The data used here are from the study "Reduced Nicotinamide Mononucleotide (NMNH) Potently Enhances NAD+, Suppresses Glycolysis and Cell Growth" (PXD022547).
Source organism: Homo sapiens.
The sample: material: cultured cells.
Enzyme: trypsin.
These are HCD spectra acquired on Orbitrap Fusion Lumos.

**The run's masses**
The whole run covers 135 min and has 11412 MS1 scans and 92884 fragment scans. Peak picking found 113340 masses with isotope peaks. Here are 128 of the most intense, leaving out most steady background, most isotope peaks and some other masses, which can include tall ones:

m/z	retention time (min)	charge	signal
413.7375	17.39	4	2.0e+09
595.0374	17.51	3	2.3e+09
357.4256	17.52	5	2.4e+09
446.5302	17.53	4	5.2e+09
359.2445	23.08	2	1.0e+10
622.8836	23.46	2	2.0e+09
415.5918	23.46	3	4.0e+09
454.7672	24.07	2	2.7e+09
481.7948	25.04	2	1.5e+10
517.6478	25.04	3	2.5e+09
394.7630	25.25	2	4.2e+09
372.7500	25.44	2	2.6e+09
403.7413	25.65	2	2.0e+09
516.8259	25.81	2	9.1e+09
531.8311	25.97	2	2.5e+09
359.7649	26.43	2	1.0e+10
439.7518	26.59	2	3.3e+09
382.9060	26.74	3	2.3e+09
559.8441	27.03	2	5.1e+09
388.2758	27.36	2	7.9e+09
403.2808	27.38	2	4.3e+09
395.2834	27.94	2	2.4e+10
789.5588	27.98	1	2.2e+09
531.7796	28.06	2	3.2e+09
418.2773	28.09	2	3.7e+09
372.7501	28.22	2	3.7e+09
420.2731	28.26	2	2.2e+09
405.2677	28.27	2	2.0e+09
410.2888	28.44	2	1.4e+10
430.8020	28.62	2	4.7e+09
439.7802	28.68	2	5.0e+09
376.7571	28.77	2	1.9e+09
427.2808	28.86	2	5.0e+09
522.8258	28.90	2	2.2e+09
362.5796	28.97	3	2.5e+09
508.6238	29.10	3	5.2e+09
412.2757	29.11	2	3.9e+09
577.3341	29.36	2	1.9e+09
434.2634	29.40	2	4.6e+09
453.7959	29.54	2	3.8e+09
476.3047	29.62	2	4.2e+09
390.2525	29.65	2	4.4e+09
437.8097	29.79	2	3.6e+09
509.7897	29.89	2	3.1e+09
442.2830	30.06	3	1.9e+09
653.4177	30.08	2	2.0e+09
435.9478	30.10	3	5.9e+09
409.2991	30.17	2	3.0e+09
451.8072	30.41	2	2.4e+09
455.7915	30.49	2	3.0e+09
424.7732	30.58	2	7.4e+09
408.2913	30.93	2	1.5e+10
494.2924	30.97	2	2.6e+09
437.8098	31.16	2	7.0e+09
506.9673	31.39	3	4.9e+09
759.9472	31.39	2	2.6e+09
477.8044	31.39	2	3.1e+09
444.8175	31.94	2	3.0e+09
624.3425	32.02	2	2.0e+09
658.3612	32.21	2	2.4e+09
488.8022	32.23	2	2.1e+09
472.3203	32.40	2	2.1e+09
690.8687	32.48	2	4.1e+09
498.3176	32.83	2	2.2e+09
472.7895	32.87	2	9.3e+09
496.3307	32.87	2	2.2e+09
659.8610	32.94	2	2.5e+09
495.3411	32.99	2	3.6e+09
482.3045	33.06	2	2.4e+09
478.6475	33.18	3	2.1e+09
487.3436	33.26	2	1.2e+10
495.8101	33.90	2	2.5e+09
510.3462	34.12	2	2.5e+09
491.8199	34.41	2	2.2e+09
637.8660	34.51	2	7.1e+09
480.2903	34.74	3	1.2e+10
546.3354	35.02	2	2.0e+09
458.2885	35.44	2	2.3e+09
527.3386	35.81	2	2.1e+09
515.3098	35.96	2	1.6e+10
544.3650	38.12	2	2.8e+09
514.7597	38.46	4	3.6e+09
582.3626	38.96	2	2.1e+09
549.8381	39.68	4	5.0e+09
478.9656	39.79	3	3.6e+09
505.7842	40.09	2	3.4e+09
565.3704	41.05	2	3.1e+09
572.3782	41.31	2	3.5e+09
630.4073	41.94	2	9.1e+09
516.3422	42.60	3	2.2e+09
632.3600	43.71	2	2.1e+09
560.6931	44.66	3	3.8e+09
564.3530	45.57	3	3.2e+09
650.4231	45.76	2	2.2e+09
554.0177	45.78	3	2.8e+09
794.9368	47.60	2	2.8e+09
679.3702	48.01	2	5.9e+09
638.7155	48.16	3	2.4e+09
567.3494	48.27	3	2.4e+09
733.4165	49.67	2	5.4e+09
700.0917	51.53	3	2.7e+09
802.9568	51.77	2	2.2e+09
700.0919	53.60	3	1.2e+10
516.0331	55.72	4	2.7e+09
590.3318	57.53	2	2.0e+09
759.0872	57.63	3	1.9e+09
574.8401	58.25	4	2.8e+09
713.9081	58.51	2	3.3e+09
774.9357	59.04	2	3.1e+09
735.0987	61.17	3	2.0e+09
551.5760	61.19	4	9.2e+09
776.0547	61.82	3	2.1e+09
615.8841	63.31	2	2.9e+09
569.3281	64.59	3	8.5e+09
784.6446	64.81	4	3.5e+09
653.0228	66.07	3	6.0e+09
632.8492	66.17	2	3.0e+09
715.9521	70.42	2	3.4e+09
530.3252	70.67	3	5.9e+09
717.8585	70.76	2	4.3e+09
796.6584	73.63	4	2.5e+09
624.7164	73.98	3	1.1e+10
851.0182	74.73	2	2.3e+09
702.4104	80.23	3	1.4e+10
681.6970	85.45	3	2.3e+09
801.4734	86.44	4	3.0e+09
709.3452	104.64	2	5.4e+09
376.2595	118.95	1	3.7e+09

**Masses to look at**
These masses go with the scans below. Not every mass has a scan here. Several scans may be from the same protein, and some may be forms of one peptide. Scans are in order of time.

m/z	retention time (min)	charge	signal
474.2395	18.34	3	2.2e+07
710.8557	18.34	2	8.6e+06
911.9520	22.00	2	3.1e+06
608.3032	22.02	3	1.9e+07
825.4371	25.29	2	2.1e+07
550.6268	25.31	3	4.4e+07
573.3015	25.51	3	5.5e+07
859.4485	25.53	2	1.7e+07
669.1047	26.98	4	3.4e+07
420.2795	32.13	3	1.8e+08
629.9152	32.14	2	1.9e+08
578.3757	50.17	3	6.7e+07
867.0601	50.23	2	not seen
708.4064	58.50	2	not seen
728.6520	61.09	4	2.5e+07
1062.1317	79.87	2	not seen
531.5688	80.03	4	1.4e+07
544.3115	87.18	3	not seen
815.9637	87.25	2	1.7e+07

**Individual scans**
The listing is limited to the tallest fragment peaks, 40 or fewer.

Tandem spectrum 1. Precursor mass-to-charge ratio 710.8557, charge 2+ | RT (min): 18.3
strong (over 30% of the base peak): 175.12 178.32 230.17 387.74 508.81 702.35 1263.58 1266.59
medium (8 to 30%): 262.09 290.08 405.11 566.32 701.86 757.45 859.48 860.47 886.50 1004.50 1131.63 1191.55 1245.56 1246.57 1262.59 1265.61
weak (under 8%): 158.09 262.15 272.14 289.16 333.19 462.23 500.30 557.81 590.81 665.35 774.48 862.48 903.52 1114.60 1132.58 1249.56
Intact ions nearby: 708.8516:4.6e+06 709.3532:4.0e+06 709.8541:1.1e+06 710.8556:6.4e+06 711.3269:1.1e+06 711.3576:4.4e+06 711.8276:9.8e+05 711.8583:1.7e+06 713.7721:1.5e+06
Assignments:
- y1 +R, 175.12
- y2 +N, 289.16
- y4 +K(+229.16)Q, 774.48
- y4(2+), 387.74
- y5 +E, 903.52
- y6(2+) +L, 508.81
- y7 +D, 1131.63
- y7(2+), 566.32
- b2 +C(+57.02)E, 290.08
- b3 +D, 405.11
- b6 +LEK(+229.16), 1004.50
- y1-NH3, 158.09
- y2-NH3, 272.14
- y4-NH3, 757.45
- y5-NH3, 886.50
- y6-NH3(2+), 500.30
- y7-NH3(2+), 557.81
- a2, 262.09
- precursor-NH3(2+), 702.35
- intact tag, 230.17
Peptide call: C(+57.02)EDLEK(+229.16)QNR (confidence 0.99)
Source protein: Nucleoprotein TPR (TPR, P12270)

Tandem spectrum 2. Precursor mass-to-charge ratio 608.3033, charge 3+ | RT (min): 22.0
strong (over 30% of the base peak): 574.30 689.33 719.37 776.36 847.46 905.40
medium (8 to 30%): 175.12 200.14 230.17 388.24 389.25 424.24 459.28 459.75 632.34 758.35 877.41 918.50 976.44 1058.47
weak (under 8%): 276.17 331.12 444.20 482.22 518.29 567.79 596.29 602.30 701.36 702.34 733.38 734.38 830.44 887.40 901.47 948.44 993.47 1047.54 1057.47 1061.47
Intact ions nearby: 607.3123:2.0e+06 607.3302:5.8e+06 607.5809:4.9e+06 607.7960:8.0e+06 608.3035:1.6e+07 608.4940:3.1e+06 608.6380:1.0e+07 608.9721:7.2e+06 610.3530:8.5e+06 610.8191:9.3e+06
Assignments:
- y1 +R, 175.12
- y2 +T, 276.17
- y3 +L, 389.25
- y4 +E, 518.29
- y5 +N, 632.34
- y6 +S, 719.37
- b10(2+), 596.29
- y6-H2O, 701.36
- y6-NH3, 702.34
- precursor-H2O(3+), 602.30
- internal SNE, 331.12
- intact tag, 230.17
Peptide call: SAADDSEAK(+229.16)SNELTR (confidence 0.90)
Source protein: Nucleoprotein TPR (TPR, P12270)

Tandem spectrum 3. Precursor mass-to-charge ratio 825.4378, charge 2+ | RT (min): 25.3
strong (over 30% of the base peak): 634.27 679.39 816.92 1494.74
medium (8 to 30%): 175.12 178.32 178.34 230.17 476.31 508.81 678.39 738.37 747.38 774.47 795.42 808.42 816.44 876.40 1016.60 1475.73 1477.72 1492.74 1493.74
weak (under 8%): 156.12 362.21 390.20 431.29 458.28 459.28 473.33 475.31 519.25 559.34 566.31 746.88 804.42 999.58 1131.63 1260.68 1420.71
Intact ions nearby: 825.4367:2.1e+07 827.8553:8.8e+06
Compared with scan 1, this peptide measures about 229.16 Da heavier. The peaks in common include that scan's y1, y4, y6(2+), y7 and y7(2+). Moved by the same mass: scan 1's b2 to 519.25, b3 to 634.27.
Assignments:
- y1 +R, 175.12
- y4 +K(+229.16)QN, 774.47
- y6 +LE, 1016.60
- y6(2+), 508.81
- y7 +D, 1131.63
- y7(2+), 566.31
- y8 +E, 1260.68
- b1 +(+229.16)-C(+57.02), 390.20
- b2 +E, 519.25
- b3 +D, 634.27
- b5 +LE, 876.40
- b8(2+) +K(+229.16)QN, 738.37
- y6-NH3, 999.58
- a1, 362.21
- precursor-H2O(2+), 816.44
- precursor-NH3(2+), 816.92
- intact tag, 230.17
Peptide call: (+229.16)-C(+57.02)EDLEK(+229.16)QNR (confidence 0.99)
Source protein: Nucleoprotein TPR (TPR, P12270)

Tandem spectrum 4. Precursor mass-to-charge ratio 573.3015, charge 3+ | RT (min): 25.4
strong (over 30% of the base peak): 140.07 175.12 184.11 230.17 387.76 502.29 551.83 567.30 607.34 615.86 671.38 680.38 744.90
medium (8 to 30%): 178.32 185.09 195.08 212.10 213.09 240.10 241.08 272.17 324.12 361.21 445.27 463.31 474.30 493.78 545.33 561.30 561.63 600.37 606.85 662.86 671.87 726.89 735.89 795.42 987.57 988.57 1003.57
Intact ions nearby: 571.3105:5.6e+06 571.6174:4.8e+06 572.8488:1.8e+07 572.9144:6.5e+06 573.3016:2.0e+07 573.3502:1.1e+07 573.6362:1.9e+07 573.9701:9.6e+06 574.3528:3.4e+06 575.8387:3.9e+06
Assignments:
- y1 +R, 175.12
- y4(2+) +LK(+229.16)E, 387.76
- y5(2+) +D, 445.27
- y6 +N, 1003.57
- y6(2+), 502.29
- y7(2+) +V, 551.83
- y8(2+) +Q, 615.86
- y9(2+) +E, 680.38
- y10(2+) +E, 744.90
- y11(2+) +T, 795.42
- y6-NH3(2+), 493.78
- y8-H2O(2+), 606.85
- y8-NH3(2+), 607.34
- y10-H2O(2+), 735.89
- b2-H2O, 212.10
- b2-NH3, 213.09
- precursor-H2O(3+), 567.30
- intact tag, 230.17
Peptide call: QTEEQVNDLK(+229.16)ER (confidence 0.99)
Source protein: Nucleoprotein TPR (TPR, P12270)

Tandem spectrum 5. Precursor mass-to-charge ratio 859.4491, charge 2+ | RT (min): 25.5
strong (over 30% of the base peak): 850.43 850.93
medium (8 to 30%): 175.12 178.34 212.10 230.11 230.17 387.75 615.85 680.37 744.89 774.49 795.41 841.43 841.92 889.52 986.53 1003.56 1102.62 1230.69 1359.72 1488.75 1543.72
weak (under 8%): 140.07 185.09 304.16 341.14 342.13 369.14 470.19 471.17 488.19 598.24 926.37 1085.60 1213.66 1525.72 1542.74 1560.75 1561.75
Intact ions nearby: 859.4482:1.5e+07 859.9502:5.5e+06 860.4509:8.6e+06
The same neutral mass as scan 4, in a different charge state and at about the same time. Shared peaks include scan 4's y1, y6, y8(2+), y9(2+), y10(2+) and y11(2+).
Assignments:
- y1 +R, 175.12
- y2 +E, 304.16
- y4 +LK(+229.16), 774.49
- y5 +D, 889.52
- y6 +N, 1003.56
- y7 +V, 1102.62
- y8 +Q, 1230.69
- y8(2+), 615.85
- y9 +E, 1359.72
- y9(2+), 680.37
- y10 +E, 1488.75
- y10(2+), 744.89
- y11(2+) +T, 795.41
- b2 +QT, 230.11
- b4 +EE, 488.19
- y6-NH3, 986.53
- y7-NH3, 1085.60
- y8-NH3, 1213.66
- b2-H2O, 212.10
- b3-H2O, 341.14
- b3-NH3, 342.13
- b4-H2O, 470.19
- b4-NH3, 471.17
- b5-H2O, 598.24
- b8-H2O, 926.37
- precursor-H2O(2+), 850.43
- precursor-NH3(2+), 850.93
- intact tag, 230.17
Peptide call: QTEEQVNDLK(+229.16)ER (confidence 0.99)
Source protein: Nucleoprotein TPR (TPR, P12270)

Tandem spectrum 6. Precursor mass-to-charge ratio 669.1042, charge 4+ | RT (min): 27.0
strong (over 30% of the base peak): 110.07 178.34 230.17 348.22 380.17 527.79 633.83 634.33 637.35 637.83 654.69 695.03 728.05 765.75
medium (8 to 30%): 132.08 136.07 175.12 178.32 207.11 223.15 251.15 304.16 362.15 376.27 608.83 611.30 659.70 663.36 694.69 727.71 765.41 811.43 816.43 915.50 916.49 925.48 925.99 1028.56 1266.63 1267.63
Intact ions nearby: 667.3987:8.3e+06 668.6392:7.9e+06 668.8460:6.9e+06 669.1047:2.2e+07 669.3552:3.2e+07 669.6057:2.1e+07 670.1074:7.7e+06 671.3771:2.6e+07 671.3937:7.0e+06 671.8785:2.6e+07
Assignments:
- y1 +K(+229.16), 376.27
- y3(2+) +YR, 348.22
- y6(2+) +TEE, 527.79
- y8(2+) +PD, 633.83
- y13(3+), 694.69
- y14(3+) +V, 727.71
- y15(3+) +L, 765.41
- b3 +NQH, 380.17
- y11-NH3(2+), 925.48
- b3-H2O, 362.15
- Imm-H, 110.07
- Imm-Y, 136.07
- intact tag, 230.17
- y8(2+) 13C, 634.33
Peptide call: NQHLVSQQK(+229.16)DPDTEEYRK(+229.16) (confidence 0.90)
Source protein: Nucleoprotein TPR (TPR, P12270)

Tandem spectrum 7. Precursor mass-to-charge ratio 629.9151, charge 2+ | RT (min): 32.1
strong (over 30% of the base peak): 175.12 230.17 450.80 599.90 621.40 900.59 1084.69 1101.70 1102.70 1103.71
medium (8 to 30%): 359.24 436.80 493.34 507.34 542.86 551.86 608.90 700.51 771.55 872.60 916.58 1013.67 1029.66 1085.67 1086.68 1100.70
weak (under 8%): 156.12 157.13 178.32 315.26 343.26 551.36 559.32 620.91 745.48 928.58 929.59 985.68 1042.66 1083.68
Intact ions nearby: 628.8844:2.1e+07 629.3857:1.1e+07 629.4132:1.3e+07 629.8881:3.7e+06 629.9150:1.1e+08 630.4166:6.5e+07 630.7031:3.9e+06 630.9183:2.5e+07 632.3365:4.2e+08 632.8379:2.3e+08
Assignments:
- y1 +R, 175.12
- y3 +IA, 359.24
- y5 +AE, 559.32
- y6 +K(+229.16), 916.58
- b1 +(+229.16)-L, 343.26
- b2 +K(+229.16), 700.51
- b3 +A, 771.55
- b4 +E, 900.59
- b4(2+), 450.80
- b5 +I, 1013.67
- b5(2+), 507.34
- b6(2+) +A, 542.86
- a1, 315.26
- a4, 872.60
- a5, 985.68
- precursor-H2O(2+), 620.91
- precursor-NH3(2+), 621.40
- intact tag, 230.17
Peptide call: (+229.16)-LK(+229.16)AEIAR (confidence 0.85) / (+229.16)-LK(+229.16)AELAR (confidence 0.10)
Source protein: Nucleoprotein TPR (TPR, P12270) (or a close relative)

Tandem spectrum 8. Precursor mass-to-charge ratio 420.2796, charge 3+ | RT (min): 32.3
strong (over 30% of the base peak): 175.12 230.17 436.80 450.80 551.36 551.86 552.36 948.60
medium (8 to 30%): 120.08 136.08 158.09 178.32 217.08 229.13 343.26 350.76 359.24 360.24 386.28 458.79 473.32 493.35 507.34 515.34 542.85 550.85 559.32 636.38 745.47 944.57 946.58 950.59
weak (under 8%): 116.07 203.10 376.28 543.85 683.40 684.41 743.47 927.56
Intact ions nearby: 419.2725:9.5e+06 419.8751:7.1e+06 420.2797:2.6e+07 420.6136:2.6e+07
Same neutral mass as scan 7, at another charge and at about the same time. Shared peaks include that scan's b1, b4(2+), b5(2+), y1, y3 and y5.
Assignments:
- y1 +R, 175.12
- y3 +IA, 359.24
- y5 +AE, 559.32
- y6(2+) +K(+229.16), 458.79
- b1 +(+229.16)-L, 343.26
- b2(2+) +K(+229.16), 350.76
- b3(2+) +A, 386.28
- b4(2+) +E, 450.80
- b5(2+) +I, 507.34
- y1-NH3, 158.09
- y2-NH3, 229.13
- intact tag, 230.17
Peptide call: (+229.16)-LK(+229.16)AEIAR (confidence 0.85) / (+229.16)-LK(+229.16)AELAR (confidence 0.10)
Source protein: Nucleoprotein TPR (TPR, P12270) (or a close relative)

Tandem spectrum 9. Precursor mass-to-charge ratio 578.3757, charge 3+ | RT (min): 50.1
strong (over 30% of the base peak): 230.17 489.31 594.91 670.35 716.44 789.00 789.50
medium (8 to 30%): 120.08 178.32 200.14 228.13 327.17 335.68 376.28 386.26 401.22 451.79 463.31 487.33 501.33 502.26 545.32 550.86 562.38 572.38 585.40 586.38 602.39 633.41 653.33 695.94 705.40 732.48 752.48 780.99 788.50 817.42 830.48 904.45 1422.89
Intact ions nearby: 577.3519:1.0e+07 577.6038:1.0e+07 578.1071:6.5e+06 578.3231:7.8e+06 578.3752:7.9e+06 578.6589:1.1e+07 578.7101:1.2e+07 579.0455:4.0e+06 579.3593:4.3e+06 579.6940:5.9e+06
Assignments:
- y1 +K(+229.16), 376.28
- y3 +SV, 562.38
- y4 +A, 633.41
- y5 +V, 732.48
- y7(2+) +K(+229.16)V, 594.91
- y9(2+) +SD, 695.94
- b3 +(+229.16)-LSD, 545.32
- b4(2+) +K(+229.16), 451.79
- b5(2+) +V, 501.33
- b6(2+) +V, 550.86
- b7(2+) +A, 586.38
- precursor-H2O(3+), 572.38
- intact tag, 230.17
Peptide call: (+229.16)-LSDK(+229.16)VVASVK(+229.16) (confidence 0.95)
Source protein: Nucleoprotein TPR (TPR, P12270)

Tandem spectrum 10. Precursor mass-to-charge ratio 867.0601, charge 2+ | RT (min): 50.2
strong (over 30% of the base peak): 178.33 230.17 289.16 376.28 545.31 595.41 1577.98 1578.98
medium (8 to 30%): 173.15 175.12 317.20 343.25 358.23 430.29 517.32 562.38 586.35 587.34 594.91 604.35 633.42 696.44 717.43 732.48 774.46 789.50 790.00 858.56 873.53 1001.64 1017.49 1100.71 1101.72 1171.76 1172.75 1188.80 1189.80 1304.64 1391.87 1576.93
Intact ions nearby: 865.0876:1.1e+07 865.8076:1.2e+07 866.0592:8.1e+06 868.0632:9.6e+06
Same neutral mass as scan 9, at another charge and at about the same time. The peaks in common include that scan's b3, y1, y3, y4, y5 and y7(2+).
Assignments:
- y1 +K(+229.16), 376.28
- y3 +SV, 562.38
- y4 +A, 633.42
- y5 +V, 732.48
- y7 +K(+229.16)V, 1188.80
- y7(2+), 594.91
- b1 +(+229.16)-L, 343.25
- b2 +S, 430.29
- b3 +D, 545.31
- b5 +K(+229.16)V, 1001.64
- b6 +V, 1100.71
- y5-NH3(2+), 358.23
- a3, 517.32
- intact tag, 230.17
- y7(2+) 13C, 595.41
- b6 13C, 1101.72
- y7 13C, 1189.80
Peptide call: (+229.16)-LSDK(+229.16)VVASVK(+229.16) (confidence 0.99)
Source protein: Nucleoprotein TPR (TPR, P12270)

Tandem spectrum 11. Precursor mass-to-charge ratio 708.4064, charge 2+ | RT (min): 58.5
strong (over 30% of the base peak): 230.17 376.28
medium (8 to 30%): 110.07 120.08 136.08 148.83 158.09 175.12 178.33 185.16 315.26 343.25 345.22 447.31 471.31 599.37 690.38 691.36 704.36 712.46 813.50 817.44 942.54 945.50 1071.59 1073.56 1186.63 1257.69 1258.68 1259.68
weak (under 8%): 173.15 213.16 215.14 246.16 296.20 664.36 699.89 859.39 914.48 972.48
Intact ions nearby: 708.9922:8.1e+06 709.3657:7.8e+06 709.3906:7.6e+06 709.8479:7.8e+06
Assignments:
- y1 +R, 175.12
- y3 +IG, 345.22
- y6 +TEE, 704.36
- y7 +L, 817.44
- y8 +Q, 945.50
- y9 +Q, 1073.56
- b1 +(+229.16)-I, 343.25
- b2 +Q, 471.31
- b3 +Q, 599.37
- b4 +L, 712.46
- b5 +T, 813.50
- b6 +E, 942.54
- b7 +E, 1071.59
- y1-NH3, 158.09
- a1, 315.26
- precursor-NH3(2+), 699.89
- intact tag, 230.17
Peptide call: (+229.16)-IQQLTEEIGR (confidence 0.99)
Source protein: Nucleoprotein TPR (TPR, P12270)

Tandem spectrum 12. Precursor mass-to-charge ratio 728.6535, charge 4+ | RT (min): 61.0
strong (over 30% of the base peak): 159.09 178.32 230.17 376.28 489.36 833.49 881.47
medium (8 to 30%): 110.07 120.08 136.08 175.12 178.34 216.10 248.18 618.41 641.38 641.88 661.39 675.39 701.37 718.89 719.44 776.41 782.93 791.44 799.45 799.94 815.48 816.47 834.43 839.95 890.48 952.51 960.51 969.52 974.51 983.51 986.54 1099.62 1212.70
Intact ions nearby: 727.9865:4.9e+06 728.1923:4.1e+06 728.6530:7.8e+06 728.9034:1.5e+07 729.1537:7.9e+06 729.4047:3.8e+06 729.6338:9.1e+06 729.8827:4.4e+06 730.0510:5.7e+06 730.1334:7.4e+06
Assignments:
- y1 +K(+229.16), 376.28
- y2 +L, 489.36
- y3 +E, 618.41
- y4 +T, 719.44
- y5 +N, 833.49
- b6, 986.54
- b7 +L, 1099.62
- b8 +L, 1212.70
- b9(2+) +H, 675.39
- b10(2+) +S, 718.89
- b11(2+) +Q, 782.93
- b12(2+) +N, 839.95
- b13(2+) +T, 890.48
- b14(2+) +W, 983.51
- y5-H2O, 815.48
- y5-NH3, 816.47
- b6-NH3, 969.52
- b13-H2O(2+), 881.47
- b14-H2O(2+), 974.51
- internal SQ, 216.10
- Imm-H, 110.07
- Imm-W, 159.09
- intact tag, 230.17
Peptide call: LEQEK(+229.16)ELLHSQNTWLNTELK(+229.16) (confidence 0.99)
Source protein: Nucleoprotein TPR (TPR, P12270)

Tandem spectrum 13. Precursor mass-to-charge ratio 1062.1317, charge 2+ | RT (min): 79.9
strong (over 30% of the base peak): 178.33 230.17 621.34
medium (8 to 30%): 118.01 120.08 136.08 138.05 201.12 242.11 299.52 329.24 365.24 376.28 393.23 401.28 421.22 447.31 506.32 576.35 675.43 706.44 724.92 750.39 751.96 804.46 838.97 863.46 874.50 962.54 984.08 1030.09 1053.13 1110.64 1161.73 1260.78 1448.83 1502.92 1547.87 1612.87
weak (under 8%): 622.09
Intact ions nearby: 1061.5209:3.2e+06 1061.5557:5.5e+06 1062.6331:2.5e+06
Assignments:
- y1 +K(+229.16), 376.28
- y2 +A, 447.31
- y3 +E, 576.35
- y4 +V, 675.43
- y5 +E, 804.46
- y6 +K(+229.16), 1161.73
- y7 +V, 1260.78
- y9 +EI, 1502.92
- y9(2+), 751.96
- b1 +(+229.16)-Y, 393.23
- b2 +L, 506.32
- b3 +D, 621.34
- b4 +E, 750.39
- b5 +I, 863.46
- b6 +V, 962.54
- b8 +K(+229.16)E, 1448.83
- b8(2+), 724.92
- b10(2+) +VE, 838.97
- b11(2+) +A, 874.50
- a1, 365.24
- precursor-H2O(2+), 1053.13
- Imm-Y, 136.08
- intact tag, 230.17
Peptide call: (+229.16)-YLDEIVK(+229.16)EVEAK(+229.16) (confidence 0.99)
Source protein: Nucleoprotein TPR (TPR, P12270)

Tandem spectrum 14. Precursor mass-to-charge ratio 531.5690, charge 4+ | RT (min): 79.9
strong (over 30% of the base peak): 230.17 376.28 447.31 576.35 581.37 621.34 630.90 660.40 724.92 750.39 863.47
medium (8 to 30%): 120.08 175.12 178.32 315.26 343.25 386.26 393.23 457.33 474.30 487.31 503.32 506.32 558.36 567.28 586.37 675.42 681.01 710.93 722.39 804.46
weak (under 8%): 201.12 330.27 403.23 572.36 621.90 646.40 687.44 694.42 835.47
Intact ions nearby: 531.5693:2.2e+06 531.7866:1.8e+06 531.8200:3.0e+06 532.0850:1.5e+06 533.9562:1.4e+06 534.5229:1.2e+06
The same neutral mass as scan 13, in a different charge state and at about the same time. Recurring here: scan 13's b4, b5, b8(2+), y1, y2, y3, y4 and y5.
Assignments:
- y1 +K(+229.16), 376.28
- y2 +A, 447.31
- y3 +E, 576.35
- y4 +V, 675.42
- y5 +E, 804.46
- y6(2+) +K(+229.16), 581.37
- y7(2+) +V, 630.90
- y8(2+) +I, 687.44
- b1 +(+229.16)-Y, 393.23
- b2 +L, 506.32
- b3 +D, 621.34
- b4 +E, 750.39
- b5 +I, 863.47
- b7(2+) +VK(+229.16), 660.40
- b8(2+) +E, 724.92
- y6-H2O(2+), 572.36
- y7-H2O(2+), 621.90
- a4, 722.39
- a5, 835.47
- internal VK(+229.16), 457.33
- internal K(+229.16)E, 487.31
- internal VK(+229.16)E, 586.37
- intact tag, 230.17
Peptide call: (+229.16)-YLDEIVK(+229.16)EVEAK(+229.16) (confidence 0.99)
Source protein: Nucleoprotein TPR (TPR, P12270)

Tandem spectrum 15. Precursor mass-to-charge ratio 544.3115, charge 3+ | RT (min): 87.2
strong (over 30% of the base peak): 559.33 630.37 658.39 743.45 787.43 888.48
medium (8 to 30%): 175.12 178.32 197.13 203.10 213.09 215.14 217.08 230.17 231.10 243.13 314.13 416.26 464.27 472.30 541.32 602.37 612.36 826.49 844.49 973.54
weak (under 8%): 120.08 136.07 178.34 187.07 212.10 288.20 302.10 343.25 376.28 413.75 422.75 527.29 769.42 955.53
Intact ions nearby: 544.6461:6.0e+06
Assignments:
- y1 +R, 175.12
- y2 +L, 288.20
- y3 +Q, 416.26
- y5 +LE, 658.39
- y6 +E, 787.43
- y7 +T, 888.48
- b1 +(+229.16)-L, 343.25
- b2 +E, 472.30
- b3 +S, 559.33
- b4 +A, 630.37
- b5 +L, 743.45
- b7 +TE, 973.54
- y4-H2O, 527.29
- y6-H2O, 769.42
- b3-H2O, 541.32
- b4-H2O, 612.36
- b6-H2O, 826.49
- b7-H2O, 955.53
- a4, 602.37
- internal LT-H2O, 197.13
- internal TE-CO, 203.10
- internal TE-H2O, 213.09
- internal LT, 215.14
- internal ES, 217.08
- internal TE, 231.10
- internal EL, 243.13
- intact tag, 230.17
Peptide call: (+229.16)-LESALTELEQLR (confidence 0.99)
Source protein: Nucleoprotein TPR (TPR, P12270)

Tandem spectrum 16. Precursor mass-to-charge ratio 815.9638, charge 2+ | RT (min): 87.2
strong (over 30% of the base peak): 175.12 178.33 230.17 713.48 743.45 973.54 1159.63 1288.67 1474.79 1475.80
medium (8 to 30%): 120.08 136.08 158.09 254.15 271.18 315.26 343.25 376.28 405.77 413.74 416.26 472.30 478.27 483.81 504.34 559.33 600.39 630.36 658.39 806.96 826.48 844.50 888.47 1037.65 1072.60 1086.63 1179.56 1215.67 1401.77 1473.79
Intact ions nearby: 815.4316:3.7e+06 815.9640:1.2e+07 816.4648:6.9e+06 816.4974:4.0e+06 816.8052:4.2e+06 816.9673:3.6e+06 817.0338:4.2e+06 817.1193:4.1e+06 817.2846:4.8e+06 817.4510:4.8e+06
Same neutral mass as scan 15, at another charge and at about the same time. Shared peaks include that scan's b3, b4, b5, b7, y1, y3, y5 and y7.
Assignments:
- y1 +R, 175.12
- y3 +QL, 416.26
- y5 +LE, 658.39
- y7 +TE, 888.47
- y9 +AL, 1072.60
- y10 +S, 1159.63
- y11 +E, 1288.67
- b1 +(+229.16)-L, 343.25
- b2 +E, 472.30
- b3 +S, 559.33
- b4 +A, 630.36
- b5 +L, 743.45
- b6 +T, 844.50
- b7 +E, 973.54
- b8 +L, 1086.63
- b9 +E, 1215.67
- y1-NH3, 158.09
- y2-NH3, 271.18
- a1, 315.26
- precursor-H2O(2+), 806.96
- intact tag, 230.17
Peptide call: (+229.16)-LESALTELEQLR (confidence 0.99)
Source protein: Nucleoprotein TPR (TPR, P12270)

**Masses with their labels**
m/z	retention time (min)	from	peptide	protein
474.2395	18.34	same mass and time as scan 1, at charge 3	C(+57.02)EDLEK(+229.16)QNR	TPR
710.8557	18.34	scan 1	C(+57.02)EDLEK(+229.16)QNR	TPR
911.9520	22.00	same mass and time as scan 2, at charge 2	SAADDSEAK(+229.16)SNELTR	TPR
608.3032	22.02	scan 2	SAADDSEAK(+229.16)SNELTR	TPR
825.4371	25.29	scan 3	(+229.16)-C(+57.02)EDLEK(+229.16)QNR	TPR
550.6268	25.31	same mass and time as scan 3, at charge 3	(+229.16)-C(+57.02)EDLEK(+229.16)QNR	TPR
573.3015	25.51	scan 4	QTEEQVNDLK(+229.16)ER	TPR
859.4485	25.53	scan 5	QTEEQVNDLK(+229.16)ER	TPR
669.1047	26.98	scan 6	NQHLVSQQK(+229.16)DPDTEEYRK(+229.16)	TPR
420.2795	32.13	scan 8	(+229.16)-LK(+229.16)AEIAR	TPR (or a close relative)
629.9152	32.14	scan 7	(+229.16)-LK(+229.16)AEIAR	TPR (or a close relative)
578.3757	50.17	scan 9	(+229.16)-LSDK(+229.16)VVASVK(+229.16)	TPR
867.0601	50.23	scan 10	(+229.16)-LSDK(+229.16)VVASVK(+229.16)	TPR
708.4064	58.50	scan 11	(+229.16)-IQQLTEEIGR	TPR
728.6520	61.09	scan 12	LEQEK(+229.16)ELLHSQNTWLNTELK(+229.16)	TPR
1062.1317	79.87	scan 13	(+229.16)-YLDEIVK(+229.16)EVEAK(+229.16)	TPR
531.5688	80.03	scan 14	(+229.16)-YLDEIVK(+229.16)EVEAK(+229.16)	TPR
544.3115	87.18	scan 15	(+229.16)-LESALTELEQLR	TPR
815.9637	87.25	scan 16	(+229.16)-LESALTELEQLR	TPR

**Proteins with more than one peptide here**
- Scans 1, 2, 3, 4, 5, 6, 7, 8, 9, 10, 11, 12, 13, 14, 15 and 16: 10 peptides of Nucleoprotein TPR (TPR, P12270). These scans cover residues 183-202, 291-305, 422-433, 583-594, 943-954, 1149-1157, 1166-1175, 1339-1356 and 1368-1384 of its 2363 residues. 1 of the peptides could also come from a close relative.